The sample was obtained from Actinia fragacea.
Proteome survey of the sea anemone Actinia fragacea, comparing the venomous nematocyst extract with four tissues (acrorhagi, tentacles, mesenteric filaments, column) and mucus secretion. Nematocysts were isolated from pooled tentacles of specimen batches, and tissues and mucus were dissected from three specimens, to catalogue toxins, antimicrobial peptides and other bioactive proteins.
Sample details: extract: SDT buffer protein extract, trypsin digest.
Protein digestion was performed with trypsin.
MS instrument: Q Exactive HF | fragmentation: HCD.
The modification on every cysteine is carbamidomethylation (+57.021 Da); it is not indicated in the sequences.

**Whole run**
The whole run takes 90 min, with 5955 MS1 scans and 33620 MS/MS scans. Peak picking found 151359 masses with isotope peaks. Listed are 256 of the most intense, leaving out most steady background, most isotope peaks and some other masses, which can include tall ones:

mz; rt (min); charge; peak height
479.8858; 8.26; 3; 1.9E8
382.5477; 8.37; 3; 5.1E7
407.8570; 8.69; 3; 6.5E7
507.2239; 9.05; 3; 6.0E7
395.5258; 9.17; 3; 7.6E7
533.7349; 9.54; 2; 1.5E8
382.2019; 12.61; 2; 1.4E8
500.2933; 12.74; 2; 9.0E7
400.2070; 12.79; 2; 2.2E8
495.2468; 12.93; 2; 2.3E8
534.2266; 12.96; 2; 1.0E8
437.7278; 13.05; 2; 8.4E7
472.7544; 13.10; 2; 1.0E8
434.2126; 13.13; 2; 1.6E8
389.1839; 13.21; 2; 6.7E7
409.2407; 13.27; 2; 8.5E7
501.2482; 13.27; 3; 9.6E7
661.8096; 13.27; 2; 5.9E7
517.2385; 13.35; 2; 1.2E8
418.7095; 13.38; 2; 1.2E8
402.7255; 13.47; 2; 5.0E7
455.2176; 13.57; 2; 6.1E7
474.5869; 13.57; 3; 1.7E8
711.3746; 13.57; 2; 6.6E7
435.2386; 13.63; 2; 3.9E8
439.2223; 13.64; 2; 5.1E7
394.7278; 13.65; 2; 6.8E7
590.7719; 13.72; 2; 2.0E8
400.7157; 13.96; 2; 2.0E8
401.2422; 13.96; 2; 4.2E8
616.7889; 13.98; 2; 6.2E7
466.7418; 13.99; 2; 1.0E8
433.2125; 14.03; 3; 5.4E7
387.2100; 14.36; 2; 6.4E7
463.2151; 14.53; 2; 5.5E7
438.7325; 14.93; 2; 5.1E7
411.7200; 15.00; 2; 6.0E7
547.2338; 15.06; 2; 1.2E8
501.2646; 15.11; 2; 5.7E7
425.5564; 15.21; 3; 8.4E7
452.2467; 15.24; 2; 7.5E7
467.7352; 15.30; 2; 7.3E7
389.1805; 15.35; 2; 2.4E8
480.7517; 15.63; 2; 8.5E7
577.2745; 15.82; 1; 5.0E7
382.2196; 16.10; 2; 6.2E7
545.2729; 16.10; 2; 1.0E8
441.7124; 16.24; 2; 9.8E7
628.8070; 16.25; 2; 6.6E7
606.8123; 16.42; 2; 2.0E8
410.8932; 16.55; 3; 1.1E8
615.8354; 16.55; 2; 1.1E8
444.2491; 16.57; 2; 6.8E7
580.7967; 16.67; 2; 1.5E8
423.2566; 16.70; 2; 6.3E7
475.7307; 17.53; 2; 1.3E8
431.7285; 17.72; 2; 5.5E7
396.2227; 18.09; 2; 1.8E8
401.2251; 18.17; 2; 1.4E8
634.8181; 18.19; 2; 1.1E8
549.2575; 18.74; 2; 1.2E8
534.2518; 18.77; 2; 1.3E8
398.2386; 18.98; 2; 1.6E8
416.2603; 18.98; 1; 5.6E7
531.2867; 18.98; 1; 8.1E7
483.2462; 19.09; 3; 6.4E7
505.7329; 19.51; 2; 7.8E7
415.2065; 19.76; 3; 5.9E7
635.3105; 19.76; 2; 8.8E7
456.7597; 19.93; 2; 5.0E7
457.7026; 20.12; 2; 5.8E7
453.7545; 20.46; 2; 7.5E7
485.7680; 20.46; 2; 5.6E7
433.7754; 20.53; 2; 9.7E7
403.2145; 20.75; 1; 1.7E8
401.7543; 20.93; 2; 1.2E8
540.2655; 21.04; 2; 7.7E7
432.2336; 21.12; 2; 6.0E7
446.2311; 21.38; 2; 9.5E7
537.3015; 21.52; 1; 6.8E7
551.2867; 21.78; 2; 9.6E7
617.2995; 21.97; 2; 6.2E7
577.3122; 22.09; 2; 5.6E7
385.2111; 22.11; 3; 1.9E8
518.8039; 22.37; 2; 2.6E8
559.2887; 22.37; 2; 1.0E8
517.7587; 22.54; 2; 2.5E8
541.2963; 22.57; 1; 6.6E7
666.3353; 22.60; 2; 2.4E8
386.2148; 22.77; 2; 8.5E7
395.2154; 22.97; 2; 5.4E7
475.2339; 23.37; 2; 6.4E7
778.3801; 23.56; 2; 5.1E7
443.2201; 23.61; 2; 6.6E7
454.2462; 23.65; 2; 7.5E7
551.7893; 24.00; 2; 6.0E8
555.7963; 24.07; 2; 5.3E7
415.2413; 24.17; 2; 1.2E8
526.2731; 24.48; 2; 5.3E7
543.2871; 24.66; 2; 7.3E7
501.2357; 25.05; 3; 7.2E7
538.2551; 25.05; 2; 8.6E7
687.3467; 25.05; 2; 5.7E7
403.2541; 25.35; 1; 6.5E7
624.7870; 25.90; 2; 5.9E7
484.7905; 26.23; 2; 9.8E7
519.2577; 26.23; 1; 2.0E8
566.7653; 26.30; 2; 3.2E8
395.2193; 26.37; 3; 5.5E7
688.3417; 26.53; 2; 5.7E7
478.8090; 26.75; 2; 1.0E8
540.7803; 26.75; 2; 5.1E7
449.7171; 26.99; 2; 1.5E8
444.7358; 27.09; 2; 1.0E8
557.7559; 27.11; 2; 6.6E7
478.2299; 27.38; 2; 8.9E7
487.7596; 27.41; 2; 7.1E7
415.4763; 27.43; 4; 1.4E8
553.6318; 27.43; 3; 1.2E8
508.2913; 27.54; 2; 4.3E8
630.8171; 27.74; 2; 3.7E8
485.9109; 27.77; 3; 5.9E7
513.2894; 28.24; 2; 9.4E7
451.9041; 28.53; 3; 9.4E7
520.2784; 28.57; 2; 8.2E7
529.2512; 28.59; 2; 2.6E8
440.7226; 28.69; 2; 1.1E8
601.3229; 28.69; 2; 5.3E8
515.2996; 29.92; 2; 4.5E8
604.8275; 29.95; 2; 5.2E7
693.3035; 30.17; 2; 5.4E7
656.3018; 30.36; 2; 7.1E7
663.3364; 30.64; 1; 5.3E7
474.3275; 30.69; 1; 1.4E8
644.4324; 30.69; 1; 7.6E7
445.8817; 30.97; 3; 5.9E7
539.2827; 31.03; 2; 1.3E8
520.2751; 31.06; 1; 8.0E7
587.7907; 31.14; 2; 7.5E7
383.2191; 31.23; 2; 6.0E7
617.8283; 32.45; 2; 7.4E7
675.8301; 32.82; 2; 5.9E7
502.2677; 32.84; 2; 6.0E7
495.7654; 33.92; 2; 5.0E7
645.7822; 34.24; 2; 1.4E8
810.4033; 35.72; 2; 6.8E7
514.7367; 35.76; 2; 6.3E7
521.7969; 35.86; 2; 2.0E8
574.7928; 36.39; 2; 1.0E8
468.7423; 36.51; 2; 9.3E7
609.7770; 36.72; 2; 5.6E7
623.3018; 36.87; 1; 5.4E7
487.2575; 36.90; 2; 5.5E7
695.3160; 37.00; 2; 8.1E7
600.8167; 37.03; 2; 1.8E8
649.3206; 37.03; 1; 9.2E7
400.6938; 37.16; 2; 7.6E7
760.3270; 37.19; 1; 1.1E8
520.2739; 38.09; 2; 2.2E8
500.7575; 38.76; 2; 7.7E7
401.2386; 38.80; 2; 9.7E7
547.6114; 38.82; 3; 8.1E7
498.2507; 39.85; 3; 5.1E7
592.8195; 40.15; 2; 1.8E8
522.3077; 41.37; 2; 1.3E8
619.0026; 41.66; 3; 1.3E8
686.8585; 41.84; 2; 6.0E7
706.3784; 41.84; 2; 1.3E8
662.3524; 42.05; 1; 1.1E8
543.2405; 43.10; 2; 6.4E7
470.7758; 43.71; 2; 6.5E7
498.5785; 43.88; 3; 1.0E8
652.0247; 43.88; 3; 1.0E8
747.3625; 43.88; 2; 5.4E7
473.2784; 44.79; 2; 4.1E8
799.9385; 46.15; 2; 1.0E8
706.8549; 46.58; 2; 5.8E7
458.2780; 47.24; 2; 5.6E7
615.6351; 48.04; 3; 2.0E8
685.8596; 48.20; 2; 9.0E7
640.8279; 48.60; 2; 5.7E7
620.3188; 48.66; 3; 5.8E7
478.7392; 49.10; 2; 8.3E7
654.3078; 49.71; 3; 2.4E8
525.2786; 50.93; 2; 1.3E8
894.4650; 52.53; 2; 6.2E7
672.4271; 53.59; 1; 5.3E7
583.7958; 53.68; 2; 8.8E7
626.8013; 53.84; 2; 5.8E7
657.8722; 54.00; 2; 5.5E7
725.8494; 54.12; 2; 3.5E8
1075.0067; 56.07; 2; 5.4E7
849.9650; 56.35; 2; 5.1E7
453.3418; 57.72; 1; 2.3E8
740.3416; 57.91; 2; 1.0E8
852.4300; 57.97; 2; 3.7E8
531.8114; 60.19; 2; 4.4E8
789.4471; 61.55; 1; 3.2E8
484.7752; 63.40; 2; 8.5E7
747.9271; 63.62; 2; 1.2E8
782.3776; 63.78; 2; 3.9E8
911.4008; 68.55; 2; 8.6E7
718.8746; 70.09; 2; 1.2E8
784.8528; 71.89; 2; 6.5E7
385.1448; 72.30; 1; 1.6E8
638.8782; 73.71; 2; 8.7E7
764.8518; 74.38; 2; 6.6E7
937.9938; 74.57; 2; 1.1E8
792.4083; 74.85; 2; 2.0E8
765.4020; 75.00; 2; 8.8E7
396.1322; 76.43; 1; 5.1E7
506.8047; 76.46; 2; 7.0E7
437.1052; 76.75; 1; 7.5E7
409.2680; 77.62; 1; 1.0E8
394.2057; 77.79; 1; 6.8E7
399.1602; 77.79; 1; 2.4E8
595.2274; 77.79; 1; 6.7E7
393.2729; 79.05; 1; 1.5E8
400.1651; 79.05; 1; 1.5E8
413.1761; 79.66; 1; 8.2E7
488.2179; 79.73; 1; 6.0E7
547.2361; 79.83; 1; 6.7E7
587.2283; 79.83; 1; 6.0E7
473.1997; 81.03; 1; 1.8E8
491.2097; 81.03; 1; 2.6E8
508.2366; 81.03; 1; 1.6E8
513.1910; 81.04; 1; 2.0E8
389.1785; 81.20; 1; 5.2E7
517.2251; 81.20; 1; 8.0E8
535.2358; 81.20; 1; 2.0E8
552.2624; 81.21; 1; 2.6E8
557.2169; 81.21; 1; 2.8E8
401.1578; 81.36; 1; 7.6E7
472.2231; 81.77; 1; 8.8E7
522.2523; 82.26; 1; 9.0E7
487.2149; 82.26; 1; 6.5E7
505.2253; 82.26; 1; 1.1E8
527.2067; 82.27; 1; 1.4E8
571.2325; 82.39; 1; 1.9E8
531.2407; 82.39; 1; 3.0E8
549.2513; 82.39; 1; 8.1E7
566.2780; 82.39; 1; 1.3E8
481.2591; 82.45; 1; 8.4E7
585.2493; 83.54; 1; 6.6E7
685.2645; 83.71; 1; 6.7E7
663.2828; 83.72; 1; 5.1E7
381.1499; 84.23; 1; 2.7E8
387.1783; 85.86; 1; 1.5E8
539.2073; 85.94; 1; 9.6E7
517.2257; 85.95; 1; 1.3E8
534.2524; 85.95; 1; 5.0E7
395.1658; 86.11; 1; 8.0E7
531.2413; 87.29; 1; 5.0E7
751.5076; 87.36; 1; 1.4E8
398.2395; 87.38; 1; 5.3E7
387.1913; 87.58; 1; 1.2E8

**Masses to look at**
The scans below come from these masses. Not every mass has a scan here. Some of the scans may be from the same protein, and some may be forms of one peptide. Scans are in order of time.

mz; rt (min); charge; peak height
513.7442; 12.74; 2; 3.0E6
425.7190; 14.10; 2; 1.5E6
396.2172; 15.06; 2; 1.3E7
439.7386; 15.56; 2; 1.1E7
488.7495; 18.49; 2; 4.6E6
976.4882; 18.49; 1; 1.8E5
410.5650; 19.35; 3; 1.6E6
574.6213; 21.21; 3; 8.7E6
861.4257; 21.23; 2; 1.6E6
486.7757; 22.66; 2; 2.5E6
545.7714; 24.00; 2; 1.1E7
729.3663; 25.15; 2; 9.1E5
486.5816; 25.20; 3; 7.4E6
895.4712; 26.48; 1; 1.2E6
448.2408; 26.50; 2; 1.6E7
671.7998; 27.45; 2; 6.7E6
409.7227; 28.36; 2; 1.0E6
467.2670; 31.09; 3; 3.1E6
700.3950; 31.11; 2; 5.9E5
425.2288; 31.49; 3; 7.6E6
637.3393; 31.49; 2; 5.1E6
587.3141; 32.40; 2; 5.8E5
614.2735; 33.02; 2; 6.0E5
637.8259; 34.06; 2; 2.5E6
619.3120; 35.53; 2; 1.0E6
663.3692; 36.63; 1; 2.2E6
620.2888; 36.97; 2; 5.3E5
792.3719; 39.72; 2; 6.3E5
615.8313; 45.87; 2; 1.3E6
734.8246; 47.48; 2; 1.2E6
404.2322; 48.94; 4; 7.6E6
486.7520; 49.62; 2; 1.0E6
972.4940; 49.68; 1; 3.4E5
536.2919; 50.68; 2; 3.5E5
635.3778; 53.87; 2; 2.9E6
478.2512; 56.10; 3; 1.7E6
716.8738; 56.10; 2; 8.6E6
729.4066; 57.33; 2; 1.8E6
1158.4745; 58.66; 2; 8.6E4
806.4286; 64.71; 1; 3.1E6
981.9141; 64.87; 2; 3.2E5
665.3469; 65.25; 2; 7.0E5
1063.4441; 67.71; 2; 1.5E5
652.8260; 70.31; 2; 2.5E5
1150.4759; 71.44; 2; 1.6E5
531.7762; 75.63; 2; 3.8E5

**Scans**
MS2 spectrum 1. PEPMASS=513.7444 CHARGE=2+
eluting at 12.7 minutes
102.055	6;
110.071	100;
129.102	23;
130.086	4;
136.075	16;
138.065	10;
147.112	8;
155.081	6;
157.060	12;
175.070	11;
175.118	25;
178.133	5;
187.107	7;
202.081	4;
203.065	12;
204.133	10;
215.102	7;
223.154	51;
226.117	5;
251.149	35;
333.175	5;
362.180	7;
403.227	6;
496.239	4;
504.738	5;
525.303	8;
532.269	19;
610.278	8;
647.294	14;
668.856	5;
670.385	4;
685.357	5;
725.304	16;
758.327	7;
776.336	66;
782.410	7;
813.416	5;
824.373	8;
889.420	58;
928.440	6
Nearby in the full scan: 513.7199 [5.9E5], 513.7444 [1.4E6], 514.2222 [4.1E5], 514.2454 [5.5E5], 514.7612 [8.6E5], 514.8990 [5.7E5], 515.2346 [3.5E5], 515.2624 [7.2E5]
Sequences that fit:
1. HLEDEVER	0.99
Peak labels: 102.055 (imm E), 110.071 (imm H), 175.118 (y1), 223.154 (a2), 251.149 (b2), 362.180 (b3-H2O), 403.227 (y3), 504.738 (prec-H2O^2+), 532.269 (y4), 647.294 (y5), 758.327 (y6-H2O), 776.336 (y6), 889.420 (y7)

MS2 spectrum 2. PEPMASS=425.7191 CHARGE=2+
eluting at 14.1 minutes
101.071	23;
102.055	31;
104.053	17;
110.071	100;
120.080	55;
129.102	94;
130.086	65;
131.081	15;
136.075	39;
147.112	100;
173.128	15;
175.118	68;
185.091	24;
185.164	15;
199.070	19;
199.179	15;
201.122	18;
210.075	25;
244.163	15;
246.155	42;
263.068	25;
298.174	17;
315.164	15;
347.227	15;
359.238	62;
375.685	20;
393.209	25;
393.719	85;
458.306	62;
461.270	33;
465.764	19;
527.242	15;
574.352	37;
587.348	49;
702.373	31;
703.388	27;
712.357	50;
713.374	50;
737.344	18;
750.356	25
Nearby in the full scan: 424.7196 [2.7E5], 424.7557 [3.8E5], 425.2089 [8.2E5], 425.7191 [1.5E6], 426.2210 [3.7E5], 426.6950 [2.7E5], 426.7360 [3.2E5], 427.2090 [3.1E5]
Sequences that fit:
1. M[Oxidation]EINSLK	0.99
Peak labels: 102.055 (imm E), 104.053 (imm M), 129.102 (y1-H2O), 130.086 (y1-NH3), 147.112 (y1), 347.227 (y3), 393.719 (prec-CH4SO^2+), 461.270 (y4), 527.242 (b5-CH4SO), 574.352 (y5), 703.388 (y6)

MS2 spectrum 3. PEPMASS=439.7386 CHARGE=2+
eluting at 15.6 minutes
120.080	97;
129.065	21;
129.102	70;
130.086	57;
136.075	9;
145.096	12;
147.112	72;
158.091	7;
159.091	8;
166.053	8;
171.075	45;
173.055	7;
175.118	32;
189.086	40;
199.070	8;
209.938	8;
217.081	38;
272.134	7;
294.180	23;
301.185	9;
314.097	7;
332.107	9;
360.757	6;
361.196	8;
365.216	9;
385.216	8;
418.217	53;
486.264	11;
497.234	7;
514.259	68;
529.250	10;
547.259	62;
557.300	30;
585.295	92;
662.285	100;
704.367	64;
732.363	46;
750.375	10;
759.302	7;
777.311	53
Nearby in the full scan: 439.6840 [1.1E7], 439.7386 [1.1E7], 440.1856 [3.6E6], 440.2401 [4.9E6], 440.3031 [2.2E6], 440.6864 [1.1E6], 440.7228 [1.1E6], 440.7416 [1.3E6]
Sequences that fit:
1. RDLEAFK	0.98
Peak labels: 120.080 (imm F), 129.102 (y1-H2O), 130.086 (y1-NH3), 147.112 (y1), 272.134 (b2), 294.180 (y2), 365.216 (y3), 385.216 (b3), 486.264 (a4), 497.234 (b4-NH3), 514.259 (b4), 557.300 (a5), 585.295 (b5), 704.367 (a6), 732.363 (b6)

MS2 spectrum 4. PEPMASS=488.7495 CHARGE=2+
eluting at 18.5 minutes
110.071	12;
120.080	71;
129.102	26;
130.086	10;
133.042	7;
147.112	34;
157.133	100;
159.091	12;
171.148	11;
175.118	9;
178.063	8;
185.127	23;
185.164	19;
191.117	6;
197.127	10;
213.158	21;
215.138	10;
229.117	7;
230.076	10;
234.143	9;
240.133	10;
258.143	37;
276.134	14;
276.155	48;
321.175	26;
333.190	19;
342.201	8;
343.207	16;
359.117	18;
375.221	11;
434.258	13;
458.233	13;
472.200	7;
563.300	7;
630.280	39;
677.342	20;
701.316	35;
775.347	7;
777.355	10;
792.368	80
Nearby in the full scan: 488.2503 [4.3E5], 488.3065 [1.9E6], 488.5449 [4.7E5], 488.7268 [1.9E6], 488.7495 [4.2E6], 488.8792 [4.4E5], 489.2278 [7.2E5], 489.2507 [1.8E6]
Sequences that fit:
1. ALDNELSSK	0.99
Peak labels: 129.102 (y1-H2O), 130.086 (y1-NH3), 147.112 (y1), 157.133 (a2), 185.127 (b2), 234.143 (y2), 321.175 (y3), 359.117 (int. DNE), 434.258 (y4), 472.200 (int. LDNE), 563.300 (y5), 677.342 (y6), 775.347 (y7-NH3), 792.368 (y7)

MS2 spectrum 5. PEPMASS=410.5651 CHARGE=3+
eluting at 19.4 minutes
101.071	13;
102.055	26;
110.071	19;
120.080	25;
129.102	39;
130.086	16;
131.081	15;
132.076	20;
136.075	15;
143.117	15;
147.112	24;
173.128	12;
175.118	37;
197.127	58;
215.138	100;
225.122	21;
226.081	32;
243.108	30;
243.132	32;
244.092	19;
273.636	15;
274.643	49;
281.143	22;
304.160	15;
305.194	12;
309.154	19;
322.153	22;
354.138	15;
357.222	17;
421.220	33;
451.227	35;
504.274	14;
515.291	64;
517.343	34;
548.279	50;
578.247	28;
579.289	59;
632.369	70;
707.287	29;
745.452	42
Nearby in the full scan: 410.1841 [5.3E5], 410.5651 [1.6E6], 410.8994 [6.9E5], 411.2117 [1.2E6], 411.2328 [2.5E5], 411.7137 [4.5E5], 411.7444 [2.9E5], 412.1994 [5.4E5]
Sequences that fit:
1. LENQIDTLRK	0.99
Peak labels: 101.071 (imm Q), 102.055 (imm E), 129.102 (y1-H2O), 130.086 (y1-NH3), 147.112 (y1), 215.138 (a2), 225.122 (b2-H2O), 243.132 (b2), 517.343 (y4), 632.369 (y5), 745.452 (y6)

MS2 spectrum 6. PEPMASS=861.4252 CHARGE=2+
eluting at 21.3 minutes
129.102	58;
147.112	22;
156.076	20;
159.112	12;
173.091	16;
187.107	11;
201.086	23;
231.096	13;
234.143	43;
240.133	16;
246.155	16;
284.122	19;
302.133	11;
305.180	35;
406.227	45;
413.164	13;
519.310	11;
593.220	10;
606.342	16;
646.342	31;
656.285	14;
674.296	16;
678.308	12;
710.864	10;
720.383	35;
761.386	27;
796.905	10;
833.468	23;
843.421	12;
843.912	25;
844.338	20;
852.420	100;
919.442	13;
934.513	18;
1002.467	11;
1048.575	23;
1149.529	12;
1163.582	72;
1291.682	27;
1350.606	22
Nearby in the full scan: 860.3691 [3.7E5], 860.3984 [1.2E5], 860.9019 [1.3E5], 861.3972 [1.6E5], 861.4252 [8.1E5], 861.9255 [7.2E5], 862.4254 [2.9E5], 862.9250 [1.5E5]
Sequences that fit:
1. EATEKDNTINSLTASK	0.99
Peak labels: 129.102 (y1-H2O), 147.112 (y1), 173.091 (a2), 201.086 (b2), 231.096 (int. TE), 234.143 (y2), 284.122 (b3-H2O), 302.133 (b3), 305.180 (y3), 406.227 (y4), 413.164 (b4-H2O), 519.310 (y5), 606.342 (y6), 646.342 (y12^2+), 656.285 (b6-H2O), 674.296 (b6), 710.864 (y13^2+), 720.383 (y7), 761.386 (y14^2+), 796.905 (y15^2+), 833.468 (y8), 852.420 (prec-H2O^2+), 934.513 (y9), 1002.467 (b9), 1163.582 (y11), 1291.682 (y12)

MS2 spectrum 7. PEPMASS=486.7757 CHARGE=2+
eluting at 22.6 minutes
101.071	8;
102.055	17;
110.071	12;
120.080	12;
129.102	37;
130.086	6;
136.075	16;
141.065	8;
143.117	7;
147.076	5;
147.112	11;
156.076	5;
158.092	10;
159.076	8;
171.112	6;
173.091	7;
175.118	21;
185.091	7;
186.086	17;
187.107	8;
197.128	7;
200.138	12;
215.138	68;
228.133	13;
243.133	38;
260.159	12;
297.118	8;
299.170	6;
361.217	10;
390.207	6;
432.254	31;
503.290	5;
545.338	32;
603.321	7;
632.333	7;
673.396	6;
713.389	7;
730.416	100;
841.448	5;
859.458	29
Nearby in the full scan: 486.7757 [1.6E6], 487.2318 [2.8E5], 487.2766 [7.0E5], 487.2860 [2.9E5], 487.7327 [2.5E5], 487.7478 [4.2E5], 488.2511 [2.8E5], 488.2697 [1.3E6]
Sequences that fit:
1. LEGQLASVR	0.99
Peak labels: 101.071 (imm Q), 102.055 (imm E), 141.065 (int. AS-H2O), 158.092 (y1-NH3), 159.076 (int. AS), 175.118 (y1), 186.086 (int. GQ), 187.107 (int. SV), 215.138 (a2), 243.133 (b2), 299.170 (int. GQL), 361.217 (y3), 432.254 (y4), 545.338 (y5), 673.396 (y6), 713.389 (y7-NH3), 730.416 (y7), 841.448 (y8-H2O), 859.458 (y8)

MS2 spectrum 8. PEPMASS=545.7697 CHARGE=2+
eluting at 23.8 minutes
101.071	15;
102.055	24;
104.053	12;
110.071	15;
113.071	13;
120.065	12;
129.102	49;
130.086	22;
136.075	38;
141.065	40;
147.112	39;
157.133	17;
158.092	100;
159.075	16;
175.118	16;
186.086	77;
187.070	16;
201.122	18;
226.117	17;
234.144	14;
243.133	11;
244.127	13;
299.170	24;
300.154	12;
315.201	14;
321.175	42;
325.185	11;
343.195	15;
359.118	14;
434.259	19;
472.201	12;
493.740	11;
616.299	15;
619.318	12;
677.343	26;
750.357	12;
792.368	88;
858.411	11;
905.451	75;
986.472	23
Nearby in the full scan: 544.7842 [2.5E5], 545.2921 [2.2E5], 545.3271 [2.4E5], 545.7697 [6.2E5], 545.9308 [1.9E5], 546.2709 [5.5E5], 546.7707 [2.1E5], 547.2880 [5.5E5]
Against scan 4, the neutral mass is about 114.04 Da heavier. Shared peaks include that scan's y1, y2, y3, y4, y6 and y7. Moved by the same mass: that scan's b2 to 299.170 (b3 here).
Sequences that fit:
1. NALDNELSSK	0.99
Peak labels: 102.055 (imm E), 129.102 (y1-H2O), 130.086 (y1-NH3), 147.112 (y1), 158.092 (a2), 186.086 (b2), 201.122 (int. LS), 234.144 (y2), 243.133 (int. EL), 299.170 (b3), 300.154 (int. ALD), 321.175 (y3), 359.118 (int. DNE), 434.259 (y4), 472.201 (int. LDNE), 677.343 (y6), 792.368 (y7), 905.451 (y8)

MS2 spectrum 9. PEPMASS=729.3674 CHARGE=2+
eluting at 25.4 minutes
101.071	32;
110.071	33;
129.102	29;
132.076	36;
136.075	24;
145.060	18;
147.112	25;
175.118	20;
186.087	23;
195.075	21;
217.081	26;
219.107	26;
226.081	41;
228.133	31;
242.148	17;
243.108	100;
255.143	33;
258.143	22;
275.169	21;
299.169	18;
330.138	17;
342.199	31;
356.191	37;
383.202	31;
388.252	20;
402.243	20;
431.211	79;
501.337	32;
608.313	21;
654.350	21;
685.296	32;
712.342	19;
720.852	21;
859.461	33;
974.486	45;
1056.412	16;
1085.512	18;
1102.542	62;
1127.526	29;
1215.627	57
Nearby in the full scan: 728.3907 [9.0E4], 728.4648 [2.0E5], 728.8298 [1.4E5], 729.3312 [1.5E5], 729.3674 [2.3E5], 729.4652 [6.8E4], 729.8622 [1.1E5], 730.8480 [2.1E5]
Sequences that fit:
1. NQLQDAQDRLEK	0.90
Peak labels: 101.071 (imm Q), 129.102 (y1-H2O), 147.112 (y1), 226.081 (b2-NH3), 243.108 (b2), 258.143 (y2-H2O), 356.191 (b3), 608.313 (y10^2+), 720.852 (prec-NH3^2+), 859.461 (y7), 974.486 (y8), 1085.512 (y9-NH3), 1102.542 (y9), 1215.627 (y10)

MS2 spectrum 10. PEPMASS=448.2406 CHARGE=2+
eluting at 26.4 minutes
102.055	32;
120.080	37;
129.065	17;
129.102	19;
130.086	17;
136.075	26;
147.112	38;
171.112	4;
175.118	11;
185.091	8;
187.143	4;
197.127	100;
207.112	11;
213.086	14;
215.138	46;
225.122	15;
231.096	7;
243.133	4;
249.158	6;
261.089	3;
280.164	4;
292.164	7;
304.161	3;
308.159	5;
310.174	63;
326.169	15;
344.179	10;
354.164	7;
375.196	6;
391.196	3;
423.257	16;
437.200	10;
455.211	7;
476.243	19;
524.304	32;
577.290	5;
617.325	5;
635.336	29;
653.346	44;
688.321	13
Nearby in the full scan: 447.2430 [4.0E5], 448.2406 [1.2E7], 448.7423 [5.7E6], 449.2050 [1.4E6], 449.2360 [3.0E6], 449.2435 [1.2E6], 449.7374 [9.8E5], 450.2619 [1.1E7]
Sequences that fit:
1. EIETLYK	0.99
Peak labels: 102.055 (a1), 129.102 (y1-H2O), 130.086 (y1-NH3), 136.075 (imm Y), 147.112 (y1), 213.086 (int. ET-H2O), 215.138 (a2), 225.122 (b2-H2O), 231.096 (int. ET), 243.133 (b2), 292.164 (y2-H2O), 310.174 (y2), 344.179 (a3), 354.164 (b3-H2O), 423.257 (y3), 455.211 (b4-H2O), 524.304 (y4), 635.336 (y5-H2O), 653.346 (y5)

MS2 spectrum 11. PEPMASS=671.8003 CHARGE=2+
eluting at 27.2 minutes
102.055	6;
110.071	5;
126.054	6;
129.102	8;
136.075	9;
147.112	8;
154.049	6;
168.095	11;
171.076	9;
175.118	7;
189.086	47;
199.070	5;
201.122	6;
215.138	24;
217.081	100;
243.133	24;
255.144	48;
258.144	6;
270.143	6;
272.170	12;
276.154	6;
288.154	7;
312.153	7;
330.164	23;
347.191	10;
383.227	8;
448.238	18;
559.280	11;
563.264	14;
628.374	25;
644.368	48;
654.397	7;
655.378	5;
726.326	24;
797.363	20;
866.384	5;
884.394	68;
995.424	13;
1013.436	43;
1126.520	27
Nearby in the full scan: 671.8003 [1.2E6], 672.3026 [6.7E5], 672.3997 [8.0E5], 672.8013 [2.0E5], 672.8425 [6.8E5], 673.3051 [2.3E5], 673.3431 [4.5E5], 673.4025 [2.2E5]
Sequences that fit:
1. SELESAYDTAEK	0.99
Peak labels: 102.055 (imm E), 129.102 (y1-H2O), 136.075 (imm Y), 147.112 (y1), 189.086 (a2), 199.070 (b2-H2O), 215.138 (int. EL-CO), 217.081 (b2), 243.133 (int. EL), 258.144 (y2-H2O), 276.154 (y2), 312.153 (b3-H2O), 330.164 (b3), 347.191 (y3), 448.238 (y4), 563.264 (y5), 726.326 (y6), 797.363 (y7), 866.384 (y8-H2O), 884.394 (y8), 995.424 (y9-H2O), 1013.436 (y9), 1126.520 (y10)

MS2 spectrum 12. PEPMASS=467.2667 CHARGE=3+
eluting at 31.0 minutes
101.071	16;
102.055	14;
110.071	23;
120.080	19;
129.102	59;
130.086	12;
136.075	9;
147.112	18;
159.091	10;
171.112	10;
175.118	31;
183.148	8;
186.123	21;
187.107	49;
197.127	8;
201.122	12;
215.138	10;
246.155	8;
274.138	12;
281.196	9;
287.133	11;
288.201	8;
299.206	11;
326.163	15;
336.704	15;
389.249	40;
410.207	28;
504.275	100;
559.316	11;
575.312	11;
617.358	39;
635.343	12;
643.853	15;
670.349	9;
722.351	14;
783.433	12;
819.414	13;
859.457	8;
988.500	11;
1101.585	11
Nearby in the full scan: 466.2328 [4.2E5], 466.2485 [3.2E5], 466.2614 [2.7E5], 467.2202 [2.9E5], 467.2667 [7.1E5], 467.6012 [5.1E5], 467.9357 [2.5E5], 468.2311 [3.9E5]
Sequences that fit:
1. IGKLENQIDTLR	0.99
Peak labels: 101.071 (imm Q), 102.055 (imm E), 171.112 (b2), 175.118 (y1), 186.123 (y3-H2O^2+), 197.127 (int. TL-H2O), 215.138 (int. TL), 281.196 (b3-H2O), 288.201 (y2), 299.206 (b3), 389.249 (y3), 504.275 (y4), 617.358 (y5), 635.343 (y11-NH3^2+), 643.853 (y11^2+), 783.433 (b7), 859.457 (y7), 988.500 (y8), 1101.585 (y9)

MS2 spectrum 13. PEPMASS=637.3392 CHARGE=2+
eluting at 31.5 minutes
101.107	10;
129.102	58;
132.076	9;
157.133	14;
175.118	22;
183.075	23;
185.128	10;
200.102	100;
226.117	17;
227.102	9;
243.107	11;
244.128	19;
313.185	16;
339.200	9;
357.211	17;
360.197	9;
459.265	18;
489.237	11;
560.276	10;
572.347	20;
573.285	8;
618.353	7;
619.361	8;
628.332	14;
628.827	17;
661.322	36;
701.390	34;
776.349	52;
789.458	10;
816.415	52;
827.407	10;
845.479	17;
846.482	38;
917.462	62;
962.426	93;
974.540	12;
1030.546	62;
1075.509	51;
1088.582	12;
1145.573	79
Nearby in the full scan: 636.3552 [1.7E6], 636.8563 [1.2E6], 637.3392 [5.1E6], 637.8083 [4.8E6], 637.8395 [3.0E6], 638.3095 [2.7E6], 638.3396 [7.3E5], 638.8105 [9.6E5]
Sequences that fit:
1. KDLTDEIVNAR	0.99
Peak labels: 101.107 (a1), 175.118 (y1), 226.117 (b2-H2O), 227.102 (b2-NH3), 244.128 (b2), 339.200 (b3-H2O), 357.211 (b3), 360.197 (y3), 459.265 (y4), 572.347 (y5), 573.285 (b5), 628.332 (prec-H2O^2+), 628.827 (prec-NH3^2+), 701.390 (y6), 816.415 (y7), 917.462 (y8), 1030.546 (y9), 1145.573 (y10)

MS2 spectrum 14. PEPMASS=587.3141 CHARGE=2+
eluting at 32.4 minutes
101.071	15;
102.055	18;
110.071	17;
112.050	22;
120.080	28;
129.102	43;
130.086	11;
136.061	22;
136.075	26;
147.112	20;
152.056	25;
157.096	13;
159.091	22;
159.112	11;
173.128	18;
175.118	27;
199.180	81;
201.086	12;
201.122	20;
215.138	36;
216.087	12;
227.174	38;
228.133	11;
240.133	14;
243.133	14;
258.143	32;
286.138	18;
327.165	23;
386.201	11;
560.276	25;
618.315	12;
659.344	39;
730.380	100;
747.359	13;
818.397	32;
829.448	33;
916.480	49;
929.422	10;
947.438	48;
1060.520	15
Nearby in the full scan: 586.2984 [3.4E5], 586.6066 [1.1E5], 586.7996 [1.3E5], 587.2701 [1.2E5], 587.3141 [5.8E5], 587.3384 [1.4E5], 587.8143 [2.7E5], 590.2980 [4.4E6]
Sequences that fit:
1. ILEAENTQQK	0.90
Peak labels: 101.071 (imm Q), 102.055 (imm E), 129.102 (y1-H2O), 130.086 (y1-NH3), 147.112 (y1), 199.180 (a2), 227.174 (b2), 258.143 (y2-NH3), 386.201 (y3-NH3), 618.315 (y5), 747.359 (y6), 818.397 (y7), 929.422 (y8-H2O), 947.438 (y8), 1060.520 (y9)

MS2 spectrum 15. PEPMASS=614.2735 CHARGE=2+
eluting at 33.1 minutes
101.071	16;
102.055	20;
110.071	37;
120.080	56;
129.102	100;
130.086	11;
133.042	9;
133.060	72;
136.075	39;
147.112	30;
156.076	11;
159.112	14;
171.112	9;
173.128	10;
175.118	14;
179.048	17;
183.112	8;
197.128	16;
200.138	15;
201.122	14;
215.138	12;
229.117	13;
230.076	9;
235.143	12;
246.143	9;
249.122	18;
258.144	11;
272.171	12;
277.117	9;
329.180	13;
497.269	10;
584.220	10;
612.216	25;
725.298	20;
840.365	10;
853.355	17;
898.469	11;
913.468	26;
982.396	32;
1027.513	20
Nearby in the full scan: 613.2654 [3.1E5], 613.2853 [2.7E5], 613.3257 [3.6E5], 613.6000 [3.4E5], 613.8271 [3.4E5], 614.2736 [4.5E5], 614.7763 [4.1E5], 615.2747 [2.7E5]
Sequences that fit:
1. DNNMHIQELN	0.99
Peak labels: 101.071 (imm Q), 102.055 (imm E), 110.071 (imm H), 133.060 (y1), 229.117 (y2-NH3), 230.076 (b2), 246.143 (y2), 584.220 (a5), 612.216 (b5), 725.298 (b6), 853.355 (b7), 982.396 (b8)

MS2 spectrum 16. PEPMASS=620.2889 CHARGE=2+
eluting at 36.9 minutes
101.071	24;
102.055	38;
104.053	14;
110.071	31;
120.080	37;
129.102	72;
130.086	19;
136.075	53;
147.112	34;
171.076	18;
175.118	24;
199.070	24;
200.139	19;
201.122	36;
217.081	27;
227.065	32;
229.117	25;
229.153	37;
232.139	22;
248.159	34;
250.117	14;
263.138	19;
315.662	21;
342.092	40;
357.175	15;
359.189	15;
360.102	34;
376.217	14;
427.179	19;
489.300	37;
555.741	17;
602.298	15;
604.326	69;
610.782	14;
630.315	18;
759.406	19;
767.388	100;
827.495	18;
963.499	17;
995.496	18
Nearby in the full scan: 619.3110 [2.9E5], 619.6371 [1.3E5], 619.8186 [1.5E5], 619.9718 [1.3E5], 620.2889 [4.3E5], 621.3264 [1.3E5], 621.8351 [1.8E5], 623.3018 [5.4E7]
Sequences that fit:
1. EDDLYDLQTK	0.99
Peak labels: 101.071 (imm Q), 102.055 (a1), 129.102 (y1-H2O), 130.086 (y1-NH3), 136.075 (imm Y), 147.112 (y1), 201.122 (int. DL-CO), 217.081 (a2), 227.065 (b2-H2O), 229.117 (int. DL), 248.159 (y2), 342.092 (b3-H2O), 357.175 (int. DLQ), 359.189 (y3-NH3), 360.102 (b3), 376.217 (y3), 489.300 (y4), 604.326 (y5), 767.388 (y6), 995.496 (y8)

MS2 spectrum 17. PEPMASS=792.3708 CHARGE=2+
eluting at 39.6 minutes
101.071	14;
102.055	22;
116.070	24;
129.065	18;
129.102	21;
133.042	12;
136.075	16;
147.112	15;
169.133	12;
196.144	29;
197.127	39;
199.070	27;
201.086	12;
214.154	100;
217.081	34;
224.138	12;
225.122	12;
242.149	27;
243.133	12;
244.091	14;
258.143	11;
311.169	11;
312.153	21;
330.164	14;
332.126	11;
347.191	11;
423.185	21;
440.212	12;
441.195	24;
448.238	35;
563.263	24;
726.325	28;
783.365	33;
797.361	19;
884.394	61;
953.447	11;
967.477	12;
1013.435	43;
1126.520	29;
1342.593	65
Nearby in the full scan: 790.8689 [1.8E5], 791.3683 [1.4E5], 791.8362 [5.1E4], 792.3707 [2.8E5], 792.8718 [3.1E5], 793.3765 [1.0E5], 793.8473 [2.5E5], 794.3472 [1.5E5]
Relative to scan 11, the neutral mass is about 241.14 Da heavier. Shared peaks include that scan's y3, y4, y5, y6, y7, y8, y9 and y10.
Sequences that fit:
1. QISELESAYDTAEK	0.99
Peak labels: 101.071 (a1), 102.055 (imm E), 129.102 (y1-H2O), 136.075 (imm Y), 147.112 (y1), 199.070 (int. SE-H2O), 201.086 (int. AE), 214.154 (a2), 217.081 (int. SE), 224.138 (b2-H2O), 225.122 (b2-NH3), 242.149 (b2), 243.133 (int. EL), 258.143 (y2-H2O), 311.169 (b3-H2O), 312.153 (b3-NH3), 330.164 (y3-NH3), 347.191 (y3), 440.212 (b4-H2O), 441.195 (b4-NH3), 448.238 (y4), 563.263 (y5), 726.325 (y6), 783.365 (prec-H2O^2+), 797.361 (y7), 884.394 (y8), 1013.435 (y9), 1126.520 (y10), 1342.593 (y12)

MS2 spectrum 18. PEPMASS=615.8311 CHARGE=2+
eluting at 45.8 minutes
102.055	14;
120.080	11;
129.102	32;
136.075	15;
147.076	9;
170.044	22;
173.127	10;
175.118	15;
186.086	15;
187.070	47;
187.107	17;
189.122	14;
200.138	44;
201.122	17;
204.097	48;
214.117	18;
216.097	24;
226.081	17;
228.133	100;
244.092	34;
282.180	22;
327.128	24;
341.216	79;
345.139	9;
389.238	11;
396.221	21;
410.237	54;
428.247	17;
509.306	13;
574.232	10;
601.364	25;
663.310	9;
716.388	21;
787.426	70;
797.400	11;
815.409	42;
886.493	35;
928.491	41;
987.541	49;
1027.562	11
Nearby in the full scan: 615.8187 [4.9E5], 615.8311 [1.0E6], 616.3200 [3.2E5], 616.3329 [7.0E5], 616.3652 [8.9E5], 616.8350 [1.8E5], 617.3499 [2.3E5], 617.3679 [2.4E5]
Sequences that fit:
1. IKDLTDEIVNA	0.75
Peak labels: 102.055 (imm E), 186.086 (y2-H2O), 187.070 (y2-NH3), 204.097 (y2), 797.400 (b7-H2O), 815.409 (b7), 928.491 (b8), 1027.562 (b9)

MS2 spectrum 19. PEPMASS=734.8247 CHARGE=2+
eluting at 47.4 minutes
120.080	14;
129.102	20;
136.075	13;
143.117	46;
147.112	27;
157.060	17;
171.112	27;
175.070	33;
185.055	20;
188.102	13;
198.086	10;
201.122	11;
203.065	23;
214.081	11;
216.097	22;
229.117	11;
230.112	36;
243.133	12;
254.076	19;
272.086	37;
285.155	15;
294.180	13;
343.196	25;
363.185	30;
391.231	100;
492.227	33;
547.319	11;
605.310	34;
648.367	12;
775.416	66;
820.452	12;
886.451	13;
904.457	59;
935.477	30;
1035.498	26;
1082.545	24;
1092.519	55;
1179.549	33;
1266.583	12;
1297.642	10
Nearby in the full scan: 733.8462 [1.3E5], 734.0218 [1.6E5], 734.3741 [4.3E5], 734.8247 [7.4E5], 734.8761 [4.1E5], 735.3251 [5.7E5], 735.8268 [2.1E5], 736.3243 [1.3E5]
Sequences that fit:
1. DSSSGMEGLLESEK	0.99
Peak labels: 129.102 (y1-H2O), 143.117 (int. GL-CO), 147.112 (y1), 171.112 (int. GL), 175.070 (a2), 185.055 (b2-H2O), 203.065 (b2), 243.133 (int. LE), 272.086 (b3-H2O), 363.185 (y3), 492.227 (y4), 605.310 (y5), 775.416 (y7), 886.451 (y8-H2O), 904.457 (y8), 1035.498 (y9), 1092.519 (y10), 1179.549 (y11), 1266.583 (y12)

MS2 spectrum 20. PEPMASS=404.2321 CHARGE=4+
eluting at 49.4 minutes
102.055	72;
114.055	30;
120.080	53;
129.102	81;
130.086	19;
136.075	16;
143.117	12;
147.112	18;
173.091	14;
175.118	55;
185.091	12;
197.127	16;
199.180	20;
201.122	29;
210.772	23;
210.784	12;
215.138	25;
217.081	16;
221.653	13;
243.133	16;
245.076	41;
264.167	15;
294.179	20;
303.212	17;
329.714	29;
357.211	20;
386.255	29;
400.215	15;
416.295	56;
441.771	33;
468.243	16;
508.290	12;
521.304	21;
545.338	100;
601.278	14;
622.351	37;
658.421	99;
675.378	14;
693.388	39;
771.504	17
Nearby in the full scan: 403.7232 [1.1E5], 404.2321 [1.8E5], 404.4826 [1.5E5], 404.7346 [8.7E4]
Sequences that fit: no peptide assigned

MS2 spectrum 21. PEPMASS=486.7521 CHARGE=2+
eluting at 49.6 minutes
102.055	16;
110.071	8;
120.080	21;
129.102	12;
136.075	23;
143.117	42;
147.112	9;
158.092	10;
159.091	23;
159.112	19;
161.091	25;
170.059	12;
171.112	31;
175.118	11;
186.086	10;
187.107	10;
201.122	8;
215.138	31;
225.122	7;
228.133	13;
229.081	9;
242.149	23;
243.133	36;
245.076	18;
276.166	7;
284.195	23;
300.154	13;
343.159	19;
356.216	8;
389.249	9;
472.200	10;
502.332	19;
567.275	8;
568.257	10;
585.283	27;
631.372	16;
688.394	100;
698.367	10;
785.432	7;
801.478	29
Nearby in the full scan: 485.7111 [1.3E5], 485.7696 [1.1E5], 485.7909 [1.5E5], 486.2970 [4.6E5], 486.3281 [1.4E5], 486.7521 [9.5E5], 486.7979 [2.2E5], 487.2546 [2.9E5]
Sequences that fit:
1. IELDNLNAA	0.99
Peak labels: 102.055 (imm E), 161.091 (y2), 215.138 (a2), 225.122 (b2-H2O), 243.133 (b2), 343.159 (int. LDN), 356.216 (b3), 472.200 (int. ELDN), 567.275 (b5-H2O), 568.257 (b5-NH3), 585.283 (b5), 698.367 (b6)

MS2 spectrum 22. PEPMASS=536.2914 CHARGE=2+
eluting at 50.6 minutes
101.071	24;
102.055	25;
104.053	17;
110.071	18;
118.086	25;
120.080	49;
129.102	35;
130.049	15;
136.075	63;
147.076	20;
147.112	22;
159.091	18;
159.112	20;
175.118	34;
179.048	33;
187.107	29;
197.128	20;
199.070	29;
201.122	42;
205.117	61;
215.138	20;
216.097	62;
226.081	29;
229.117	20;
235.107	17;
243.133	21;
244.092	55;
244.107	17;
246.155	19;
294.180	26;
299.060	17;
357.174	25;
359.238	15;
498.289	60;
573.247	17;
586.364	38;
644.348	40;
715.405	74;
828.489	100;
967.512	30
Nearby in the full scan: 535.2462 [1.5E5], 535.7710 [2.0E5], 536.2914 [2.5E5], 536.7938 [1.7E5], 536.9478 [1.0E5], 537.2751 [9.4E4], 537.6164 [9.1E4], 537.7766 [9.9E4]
Sequences that fit:
1. NELENLLAR	0.99
Peak labels: 102.055 (imm E), 175.118 (y1), 216.097 (a2), 226.081 (b2-H2O), 244.092 (b2), 246.155 (y2), 357.174 (b3), 359.238 (y3), 586.364 (y5), 715.405 (y6), 828.489 (y7)

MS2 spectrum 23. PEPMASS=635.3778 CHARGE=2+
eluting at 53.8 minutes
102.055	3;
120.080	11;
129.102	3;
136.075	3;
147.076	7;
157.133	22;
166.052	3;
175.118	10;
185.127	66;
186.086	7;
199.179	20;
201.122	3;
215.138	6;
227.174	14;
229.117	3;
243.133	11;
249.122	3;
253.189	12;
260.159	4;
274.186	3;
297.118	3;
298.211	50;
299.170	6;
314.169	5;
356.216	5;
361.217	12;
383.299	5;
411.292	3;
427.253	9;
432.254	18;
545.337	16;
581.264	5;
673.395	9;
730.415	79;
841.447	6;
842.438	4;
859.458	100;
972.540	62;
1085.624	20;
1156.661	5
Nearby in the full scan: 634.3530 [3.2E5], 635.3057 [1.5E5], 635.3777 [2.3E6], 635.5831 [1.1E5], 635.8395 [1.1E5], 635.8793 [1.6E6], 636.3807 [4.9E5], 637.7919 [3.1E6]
Compared with scan 7, this peptide measures about 297.20 Da heavier. Recurring here: scan 7's y1, y3, y4, y5, y6, y7 and y8.
Sequences that fit:
1. LALLEGQLASVR	0.99
Peak labels: 102.055 (imm E), 157.133 (a2), 175.118 (y1), 185.127 (b2), 186.086 (int. GQ), 199.179 (int. LL-CO), 215.138 (int. LE-CO), 227.174 (int. LL), 243.133 (int. LE), 274.186 (y2), 298.211 (b3), 299.170 (int. GQL), 356.216 (int. LLE), 361.217 (y3), 383.299 (a4), 411.292 (b4), 427.253 (int. ALLE), 432.254 (y4), 545.337 (y5), 673.395 (y6), 730.415 (y7), 841.447 (y8-H2O), 842.438 (y8-NH3), 859.458 (y8), 972.540 (y9), 1085.624 (y10), 1156.661 (y11)

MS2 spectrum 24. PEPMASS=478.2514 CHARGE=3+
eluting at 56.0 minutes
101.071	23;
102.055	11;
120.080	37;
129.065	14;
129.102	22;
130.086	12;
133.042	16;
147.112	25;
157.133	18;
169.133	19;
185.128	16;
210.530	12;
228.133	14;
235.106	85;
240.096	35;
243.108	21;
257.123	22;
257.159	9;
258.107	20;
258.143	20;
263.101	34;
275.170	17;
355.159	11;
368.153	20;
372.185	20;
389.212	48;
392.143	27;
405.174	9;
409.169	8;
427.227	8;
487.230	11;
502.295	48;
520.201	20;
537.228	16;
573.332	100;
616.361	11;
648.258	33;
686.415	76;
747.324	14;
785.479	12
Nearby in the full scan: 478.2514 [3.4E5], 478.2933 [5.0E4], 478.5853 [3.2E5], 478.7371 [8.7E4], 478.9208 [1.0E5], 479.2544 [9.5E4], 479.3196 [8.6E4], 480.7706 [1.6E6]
Sequences that fit:
1. DFEQQVLALNQK	0.99
Peak labels: 101.071 (imm Q), 102.055 (imm E), 120.080 (imm F), 129.102 (y1-H2O), 130.086 (y1-NH3), 147.112 (y1), 157.133 (int. LA-CO), 185.128 (int. LA), 228.133 (int. QV), 235.106 (a2), 240.096 (int. EQ-H2O), 243.108 (int. NQ), 257.123 (int. QQ), 257.159 (y2-H2O), 258.107 (int. EQ), 258.143 (y2-NH3), 263.101 (b2), 275.170 (y2), 372.185 (y3-NH3), 389.212 (y3), 392.143 (b3), 405.174 (int. FEQ), 427.227 (int. ALNQ), 502.295 (y4), 520.201 (b4), 573.332 (y5), 648.258 (b5), 686.415 (y6), 747.324 (b6), 785.479 (y7)

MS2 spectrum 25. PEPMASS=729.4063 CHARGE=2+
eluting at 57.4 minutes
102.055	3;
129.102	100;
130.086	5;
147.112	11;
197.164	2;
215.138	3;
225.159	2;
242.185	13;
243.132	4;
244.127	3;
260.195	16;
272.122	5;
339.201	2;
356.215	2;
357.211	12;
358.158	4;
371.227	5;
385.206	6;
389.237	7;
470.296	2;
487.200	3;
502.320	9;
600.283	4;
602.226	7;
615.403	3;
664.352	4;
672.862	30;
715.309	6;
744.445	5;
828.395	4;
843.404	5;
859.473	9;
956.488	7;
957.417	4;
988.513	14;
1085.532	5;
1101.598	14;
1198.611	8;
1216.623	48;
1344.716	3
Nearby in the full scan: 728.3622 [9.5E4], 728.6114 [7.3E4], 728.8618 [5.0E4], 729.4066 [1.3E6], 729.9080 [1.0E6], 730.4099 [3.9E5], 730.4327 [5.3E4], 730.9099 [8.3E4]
Sequences that fit: not identified

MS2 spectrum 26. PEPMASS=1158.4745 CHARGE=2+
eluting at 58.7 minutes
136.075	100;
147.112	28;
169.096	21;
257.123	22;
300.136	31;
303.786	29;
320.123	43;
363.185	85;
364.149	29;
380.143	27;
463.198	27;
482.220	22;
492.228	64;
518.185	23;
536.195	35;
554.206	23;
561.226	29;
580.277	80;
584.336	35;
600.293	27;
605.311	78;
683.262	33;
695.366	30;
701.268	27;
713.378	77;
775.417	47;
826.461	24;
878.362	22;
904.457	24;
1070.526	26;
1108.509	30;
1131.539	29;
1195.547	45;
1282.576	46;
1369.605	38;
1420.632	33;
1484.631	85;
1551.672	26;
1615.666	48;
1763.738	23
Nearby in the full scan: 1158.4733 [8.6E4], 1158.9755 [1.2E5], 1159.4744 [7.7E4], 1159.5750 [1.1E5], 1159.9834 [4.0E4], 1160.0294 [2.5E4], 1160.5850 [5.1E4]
Compared with scan 19, the neutral mass is about 847.30 Da heavier. The peaks in common include that scan's y1, y3, y4, y5, y7 and y8.
Sequences that fit:
1. SSYTDFMDSSSGM[Oxidation]EGLLESEK	0.99
Peak labels: 136.075 (imm Y), 147.112 (y1), 320.123 (b3-H2O), 363.185 (y3), 364.149 (int. TDF), 380.143 (int. YTD), 492.228 (y4), 536.195 (b5-H2O), 554.206 (b5), 605.311 (y5), 683.262 (b6-H2O), 701.268 (b6), 775.417 (y7), 904.457 (y8), 1108.509 (y10), 1131.539 (y11-CH4SO), 1195.547 (y11), 1282.576 (y12), 1369.605 (y13), 1420.632 (y14-CH4SO), 1484.631 (y14), 1551.672 (y15-CH4SO), 1615.666 (y15)

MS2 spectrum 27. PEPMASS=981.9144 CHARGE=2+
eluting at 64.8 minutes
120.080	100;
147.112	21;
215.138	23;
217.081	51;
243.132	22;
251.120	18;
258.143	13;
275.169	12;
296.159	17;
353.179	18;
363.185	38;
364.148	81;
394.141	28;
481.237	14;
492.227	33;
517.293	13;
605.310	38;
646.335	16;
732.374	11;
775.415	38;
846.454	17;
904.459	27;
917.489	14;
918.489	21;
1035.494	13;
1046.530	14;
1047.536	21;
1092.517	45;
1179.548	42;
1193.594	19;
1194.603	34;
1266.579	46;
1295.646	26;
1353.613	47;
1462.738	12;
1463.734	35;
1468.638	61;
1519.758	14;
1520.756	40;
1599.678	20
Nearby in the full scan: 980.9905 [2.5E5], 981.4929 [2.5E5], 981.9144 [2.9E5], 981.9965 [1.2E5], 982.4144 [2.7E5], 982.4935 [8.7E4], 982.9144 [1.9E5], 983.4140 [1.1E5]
Relative to scan 19, this peptide measures about 494.18 Da heavier. Recurring here: scan 19's y4, y5, y7, y8, y9, y10, y11 and y12.
Sequences that fit:
1. TDFMDSSSGMEGLLESEK	0.99
Peak labels: 120.080 (imm F), 147.112 (y1), 215.138 (int. LE-CO), 217.081 (b2), 243.132 (int. LE), 258.143 (y2-H2O), 363.185 (y3), 364.148 (b3), 394.141 (int. DFM), 492.227 (y4), 605.310 (y5), 775.415 (y7), 904.459 (y8), 1035.494 (y9), 1092.517 (y10), 1179.548 (y11), 1266.579 (y12), 1353.613 (y13), 1468.638 (y14), 1599.678 (y15)

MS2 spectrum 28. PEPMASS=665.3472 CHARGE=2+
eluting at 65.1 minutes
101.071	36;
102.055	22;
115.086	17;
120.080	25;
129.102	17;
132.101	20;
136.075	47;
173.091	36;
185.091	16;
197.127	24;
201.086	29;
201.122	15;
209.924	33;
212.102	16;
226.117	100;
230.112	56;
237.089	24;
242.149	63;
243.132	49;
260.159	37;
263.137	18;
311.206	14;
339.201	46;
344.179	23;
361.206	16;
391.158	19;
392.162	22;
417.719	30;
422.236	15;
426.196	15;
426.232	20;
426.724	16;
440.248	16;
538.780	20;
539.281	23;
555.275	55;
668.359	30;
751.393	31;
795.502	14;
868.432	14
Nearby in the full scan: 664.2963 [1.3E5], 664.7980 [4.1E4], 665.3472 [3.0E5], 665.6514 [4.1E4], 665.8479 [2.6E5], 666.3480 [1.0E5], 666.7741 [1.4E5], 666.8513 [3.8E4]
Sequences that fit:
1. AEPQITDLTTQL	0.99
Peak labels: 101.071 (imm Q), 102.055 (imm E), 132.101 (y1), 173.091 (a2), 201.086 (b2), 242.149 (y2-H2O), 243.132 (y2-NH3), 260.159 (y2), 339.201 (int. PQI), 344.179 (y3-NH3), 361.206 (y3), 426.196 (b4), 440.248 (int. PQIT), 539.281 (b5), 555.275 (int. PQITD), 668.359 (int. PQITDL), 868.432 (b8)

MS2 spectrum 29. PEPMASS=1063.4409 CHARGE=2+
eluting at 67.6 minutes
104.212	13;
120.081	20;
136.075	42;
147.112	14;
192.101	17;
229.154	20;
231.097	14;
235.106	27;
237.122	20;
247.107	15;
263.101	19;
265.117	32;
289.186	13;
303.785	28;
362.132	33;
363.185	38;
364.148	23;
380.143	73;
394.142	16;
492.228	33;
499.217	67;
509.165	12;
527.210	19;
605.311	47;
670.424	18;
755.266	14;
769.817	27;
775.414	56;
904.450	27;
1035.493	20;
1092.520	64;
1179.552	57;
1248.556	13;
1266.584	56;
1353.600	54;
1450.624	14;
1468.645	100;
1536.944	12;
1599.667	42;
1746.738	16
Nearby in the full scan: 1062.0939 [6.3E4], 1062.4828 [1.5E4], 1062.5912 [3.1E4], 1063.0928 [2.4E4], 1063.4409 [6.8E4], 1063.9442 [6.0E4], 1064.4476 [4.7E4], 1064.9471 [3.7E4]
Relative to scan 27, the neutral mass is about 163.05 Da heavier. Recurring here: scan 27's y8, y9, y10, y11, y12, y13, y14 and y15. Shifted by that mass: scan 27's b2 to 380.143 (b3 here), b3 to 527.210 (b4 here).
Sequences that fit:
1. YTDFMDSSSGMEGLLESEK	0.99
Peak labels: 120.081 (imm F), 136.075 (imm Y), 147.112 (y1), 235.106 (int. DF-CO), 237.122 (a2), 247.107 (b2-H2O), 263.101 (int. DF), 265.117 (b2), 362.132 (b3-H2O), 363.185 (y3), 364.148 (int. TDF), 380.143 (b3), 394.142 (int. DFM), 492.228 (y4), 499.217 (a4), 509.165 (int. DFMD), 527.210 (b4), 605.311 (y5), 755.266 (b6-H2O), 775.414 (y7), 904.450 (y8), 1035.493 (y9), 1092.520 (y10), 1179.552 (y11), 1248.556 (y12-H2O), 1266.584 (y12), 1353.600 (y13), 1450.624 (y14-H2O), 1468.645 (y14), 1599.667 (y15), 1746.738 (y16)

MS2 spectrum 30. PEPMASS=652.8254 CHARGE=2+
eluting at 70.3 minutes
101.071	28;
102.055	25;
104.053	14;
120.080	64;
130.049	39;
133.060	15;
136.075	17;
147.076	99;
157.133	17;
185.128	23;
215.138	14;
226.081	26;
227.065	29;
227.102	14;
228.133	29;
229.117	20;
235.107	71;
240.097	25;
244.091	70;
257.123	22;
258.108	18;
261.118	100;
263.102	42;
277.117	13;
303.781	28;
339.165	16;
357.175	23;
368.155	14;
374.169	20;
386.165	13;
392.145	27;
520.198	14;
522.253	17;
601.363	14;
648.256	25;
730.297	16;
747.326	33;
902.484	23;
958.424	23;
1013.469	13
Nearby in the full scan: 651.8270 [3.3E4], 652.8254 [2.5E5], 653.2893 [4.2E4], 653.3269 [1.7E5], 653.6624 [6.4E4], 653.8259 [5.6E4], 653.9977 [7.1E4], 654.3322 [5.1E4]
Compared with scan 24, the neutral mass is about 128.10 Da lighter. Shared peaks include scan 24's b2, b3, b4, b5 and b6. Shifted by that mass: scan 24's y2 to 147.076 (y1 here), y3 to 261.118 (y2 here).
Sequences that fit:
1. DFEQQVLALNQ	0.99
Peak labels: 101.071 (imm Q), 102.055 (imm E), 120.080 (imm F), 130.049 (y1-NH3), 147.076 (y1), 157.133 (int. LA-CO), 185.128 (int. LA), 228.133 (int. QV), 235.107 (a2), 240.097 (int. EQ-H2O), 244.091 (y2-NH3), 257.123 (int. QQ), 258.108 (int. EQ), 261.118 (y2), 263.102 (b2), 277.117 (int. FE), 357.175 (y3-NH3), 368.155 (int. EQQ-H2O), 386.165 (int. EQQ), 392.145 (b3), 520.198 (b4), 648.256 (b5), 730.297 (b6-NH3), 747.326 (b6)

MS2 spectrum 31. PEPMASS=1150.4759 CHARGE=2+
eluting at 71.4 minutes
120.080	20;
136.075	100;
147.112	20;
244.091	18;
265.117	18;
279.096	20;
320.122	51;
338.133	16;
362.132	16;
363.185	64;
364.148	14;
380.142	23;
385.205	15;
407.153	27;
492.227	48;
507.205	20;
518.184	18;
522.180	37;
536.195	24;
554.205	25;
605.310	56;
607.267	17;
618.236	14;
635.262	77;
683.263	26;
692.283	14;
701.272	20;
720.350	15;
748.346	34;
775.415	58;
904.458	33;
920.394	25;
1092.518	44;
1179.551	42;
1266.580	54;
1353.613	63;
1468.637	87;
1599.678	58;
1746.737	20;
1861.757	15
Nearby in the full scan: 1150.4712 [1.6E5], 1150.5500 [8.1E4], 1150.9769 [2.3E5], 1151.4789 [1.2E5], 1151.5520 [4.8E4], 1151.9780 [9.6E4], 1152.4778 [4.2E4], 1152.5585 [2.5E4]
Against scan 26, this peptide measures about 16.00 Da lighter. The peaks in common include scan 26's b5, b6, y1, y3, y4, y5, y7 and y8. Shifted by that mass: scan 26's y10 to 1092.518, y11 to 1179.551, y12 to 1266.580, y13 to 1353.613, y14 to 1468.637.
Sequences that fit:
1. SSYTDFMDSSSGMEGLLESEK	0.99
Peak labels: 120.080 (imm F), 136.075 (imm Y), 147.112 (y1), 265.117 (int. YT), 320.122 (b3-H2O), 338.133 (b3), 362.132 (int. YTD-H2O), 363.185 (y3), 364.148 (int. TDF), 380.142 (int. YTD), 492.227 (y4), 536.195 (b5-H2O), 554.205 (b5), 605.310 (y5), 683.263 (b6-H2O), 701.272 (b6), 775.415 (y7), 904.458 (y8), 1092.518 (y10), 1179.551 (y11), 1266.580 (y12), 1353.613 (y13), 1468.637 (y14), 1599.678 (y15), 1746.737 (y16), 1861.757 (y17)

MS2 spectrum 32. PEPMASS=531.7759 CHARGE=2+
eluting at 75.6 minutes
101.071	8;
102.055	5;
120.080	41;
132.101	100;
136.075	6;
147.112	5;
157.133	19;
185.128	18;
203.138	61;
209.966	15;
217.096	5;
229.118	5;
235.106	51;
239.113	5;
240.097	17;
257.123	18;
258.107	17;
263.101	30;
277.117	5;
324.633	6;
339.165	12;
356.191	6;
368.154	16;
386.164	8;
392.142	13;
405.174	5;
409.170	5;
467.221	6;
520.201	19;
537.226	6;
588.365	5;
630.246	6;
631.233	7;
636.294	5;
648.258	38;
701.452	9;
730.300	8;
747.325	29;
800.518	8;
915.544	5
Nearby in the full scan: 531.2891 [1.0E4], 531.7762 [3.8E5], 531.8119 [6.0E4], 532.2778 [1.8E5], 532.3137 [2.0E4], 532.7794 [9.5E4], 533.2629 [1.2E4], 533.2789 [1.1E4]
Relative to scan 30, the neutral mass is about 242.10 Da lighter. The peaks in common include that scan's b2, b3, b4, b5 and b6.
Sequences that fit:
1. DFEQQVLAL	0.99
Peak labels: 101.071 (imm Q), 102.055 (imm E), 120.080 (imm F), 132.101 (y1), 185.128 (y2-H2O), 203.138 (y2), 235.106 (a2), 240.097 (int. EQ-H2O), 257.123 (int. QQ), 258.107 (int. EQ), 263.101 (b2), 277.117 (int. FE), 356.191 (int. QQV), 368.154 (int. EQQ-H2O), 386.164 (int. EQQ), 392.142 (b3), 405.174 (int. FEQ), 520.201 (b4), 630.246 (b5-H2O), 631.233 (b5-NH3), 648.258 (b5), 730.300 (b6-NH3), 747.325 (b6)

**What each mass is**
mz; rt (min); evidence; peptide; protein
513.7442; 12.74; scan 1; HLEDEVER; Major antigen-like (A0A6P8ILG1)
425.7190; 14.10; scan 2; M[Oxidation]EINSLK; Major antigen-like (A0A6P8ILG1)
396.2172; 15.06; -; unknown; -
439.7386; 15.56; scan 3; RDLEAFK; Major antigen-like (A0A6P8ILG1)
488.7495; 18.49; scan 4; ALDNELSSK; Major antigen-like (A0A6P8ILG1)
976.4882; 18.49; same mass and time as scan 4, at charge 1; ALDNELSSK; Major antigen-like (A0A6P8ILG1)
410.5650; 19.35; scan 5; LENQIDTLRK; Major antigen-like (A0A6P8ILG1)
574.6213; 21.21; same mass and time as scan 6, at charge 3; EATEKDNTINSLTASK; Major antigen-like (A0A6P8ILG1)
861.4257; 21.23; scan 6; EATEKDNTINSLTASK; Major antigen-like (A0A6P8ILG1)
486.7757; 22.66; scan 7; LEGQLASVR; Major antigen-like (A0A6P8ILG1)
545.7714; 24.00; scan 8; NALDNELSSK; Major antigen-like (A0A6P8ILG1)
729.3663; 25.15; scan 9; NQLQDAQDRLEK; Major antigen-like (A0A6P8ILG1)
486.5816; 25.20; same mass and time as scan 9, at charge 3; NQLQDAQDRLEK; Major antigen-like (A0A6P8ILG1)
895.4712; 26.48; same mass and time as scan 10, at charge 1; EIETLYK; Major antigen-like (A0A6P8ILG1)
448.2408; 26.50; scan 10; EIETLYK; Major antigen-like (A0A6P8ILG1)
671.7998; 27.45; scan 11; SELESAYDTAEK; Major antigen-like (A0A6P8ILG1)
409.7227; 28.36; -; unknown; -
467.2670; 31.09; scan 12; IGKLENQIDTLR; Major antigen-like (A0A6P8ILG1)
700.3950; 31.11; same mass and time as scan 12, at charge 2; IGKLENQIDTLR; Major antigen-like (A0A6P8ILG1)
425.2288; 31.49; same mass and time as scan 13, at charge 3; KDLTDEIVNAR; Major antigen-like (A0A6P8ILG1)
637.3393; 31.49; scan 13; KDLTDEIVNAR; Major antigen-like (A0A6P8ILG1)
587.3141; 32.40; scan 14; ILEAENTQQK; Major antigen-like (A0A6P8ILG1)
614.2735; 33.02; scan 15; DNNMHIQELN; Major antigen-like (A0A6P8ILG1)
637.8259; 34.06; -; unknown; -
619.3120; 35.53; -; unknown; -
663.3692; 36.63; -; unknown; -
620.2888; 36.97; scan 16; EDDLYDLQTK; Major antigen-like (A0A6P8ILG1)
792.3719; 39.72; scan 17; QISELESAYDTAEK; Major antigen-like (A0A6P8ILG1)
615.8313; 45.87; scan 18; IKDLTDEIVNA (uncertain); Major antigen-like (A0A6P8ILG1), if the peptide is right
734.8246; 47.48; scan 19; DSSSGMEGLLESEK; Major antigen-like (A0A6P8ILG1)
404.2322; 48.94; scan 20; unknown; -
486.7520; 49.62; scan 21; IELDNLNAA; Major antigen-like (A0A6P8ILG1)
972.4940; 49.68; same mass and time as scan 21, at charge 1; IELDNLNAA; Major antigen-like (A0A6P8ILG1)
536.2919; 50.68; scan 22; NELENLLAR; Major antigen-like (A0A6P8ILG1)
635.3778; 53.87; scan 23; LALLEGQLASVR; Major antigen-like (A0A6P8ILG1)
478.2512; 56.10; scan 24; DFEQQVLALNQK; Major antigen-like (A0A6P8ILG1)
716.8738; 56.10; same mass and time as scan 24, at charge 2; DFEQQVLALNQK; Major antigen-like (A0A6P8ILG1)
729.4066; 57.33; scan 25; unknown; -
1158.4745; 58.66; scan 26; SSYTDFMDSSSGM[Oxidation]EGLLESEK; Major antigen-like (A0A6P8ILG1)
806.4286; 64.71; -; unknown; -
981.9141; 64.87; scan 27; TDFMDSSSGMEGLLESEK; Major antigen-like (A0A6P8ILG1)
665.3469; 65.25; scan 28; AEPQITDLTTQL; Major antigen-like (A0A6P8ILG1)
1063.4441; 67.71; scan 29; YTDFMDSSSGMEGLLESEK; Major antigen-like (A0A6P8ILG1)
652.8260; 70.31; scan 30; DFEQQVLALNQ; Major antigen-like (A0A6P8ILG1)
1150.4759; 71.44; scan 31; SSYTDFMDSSSGMEGLLESEK; Major antigen-like (A0A6P8ILG1)
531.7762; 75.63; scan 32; DFEQQVLAL; Major antigen-like (A0A6P8ILG1)

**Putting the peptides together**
- Scans 1, 2, 3, 4, 5, 6, 7, 8, 9, 10, 11, 12, 13, 14, 15, 16, 17, 19, 21, 22, 23, 24, 26, 27, 28, 29, 30, 31 and 32: 28 peptides of Major antigen-like (LOC116302485, A0A6P8ILG1, Actinia tenebrosa). These scans cover residues 637-644, 655-668, 672-683, 829-849, 940-962, 987-996, 1077-1086, 1090-1101, 1109-1117, 1232-1238, 1287-1293, 1333-1344, 1369-1384, 1427-1435, 1741-1750, 1992-1998, 2165-2175 and 2342-2353 of its 2835 residues. Scan 18 may belong here too.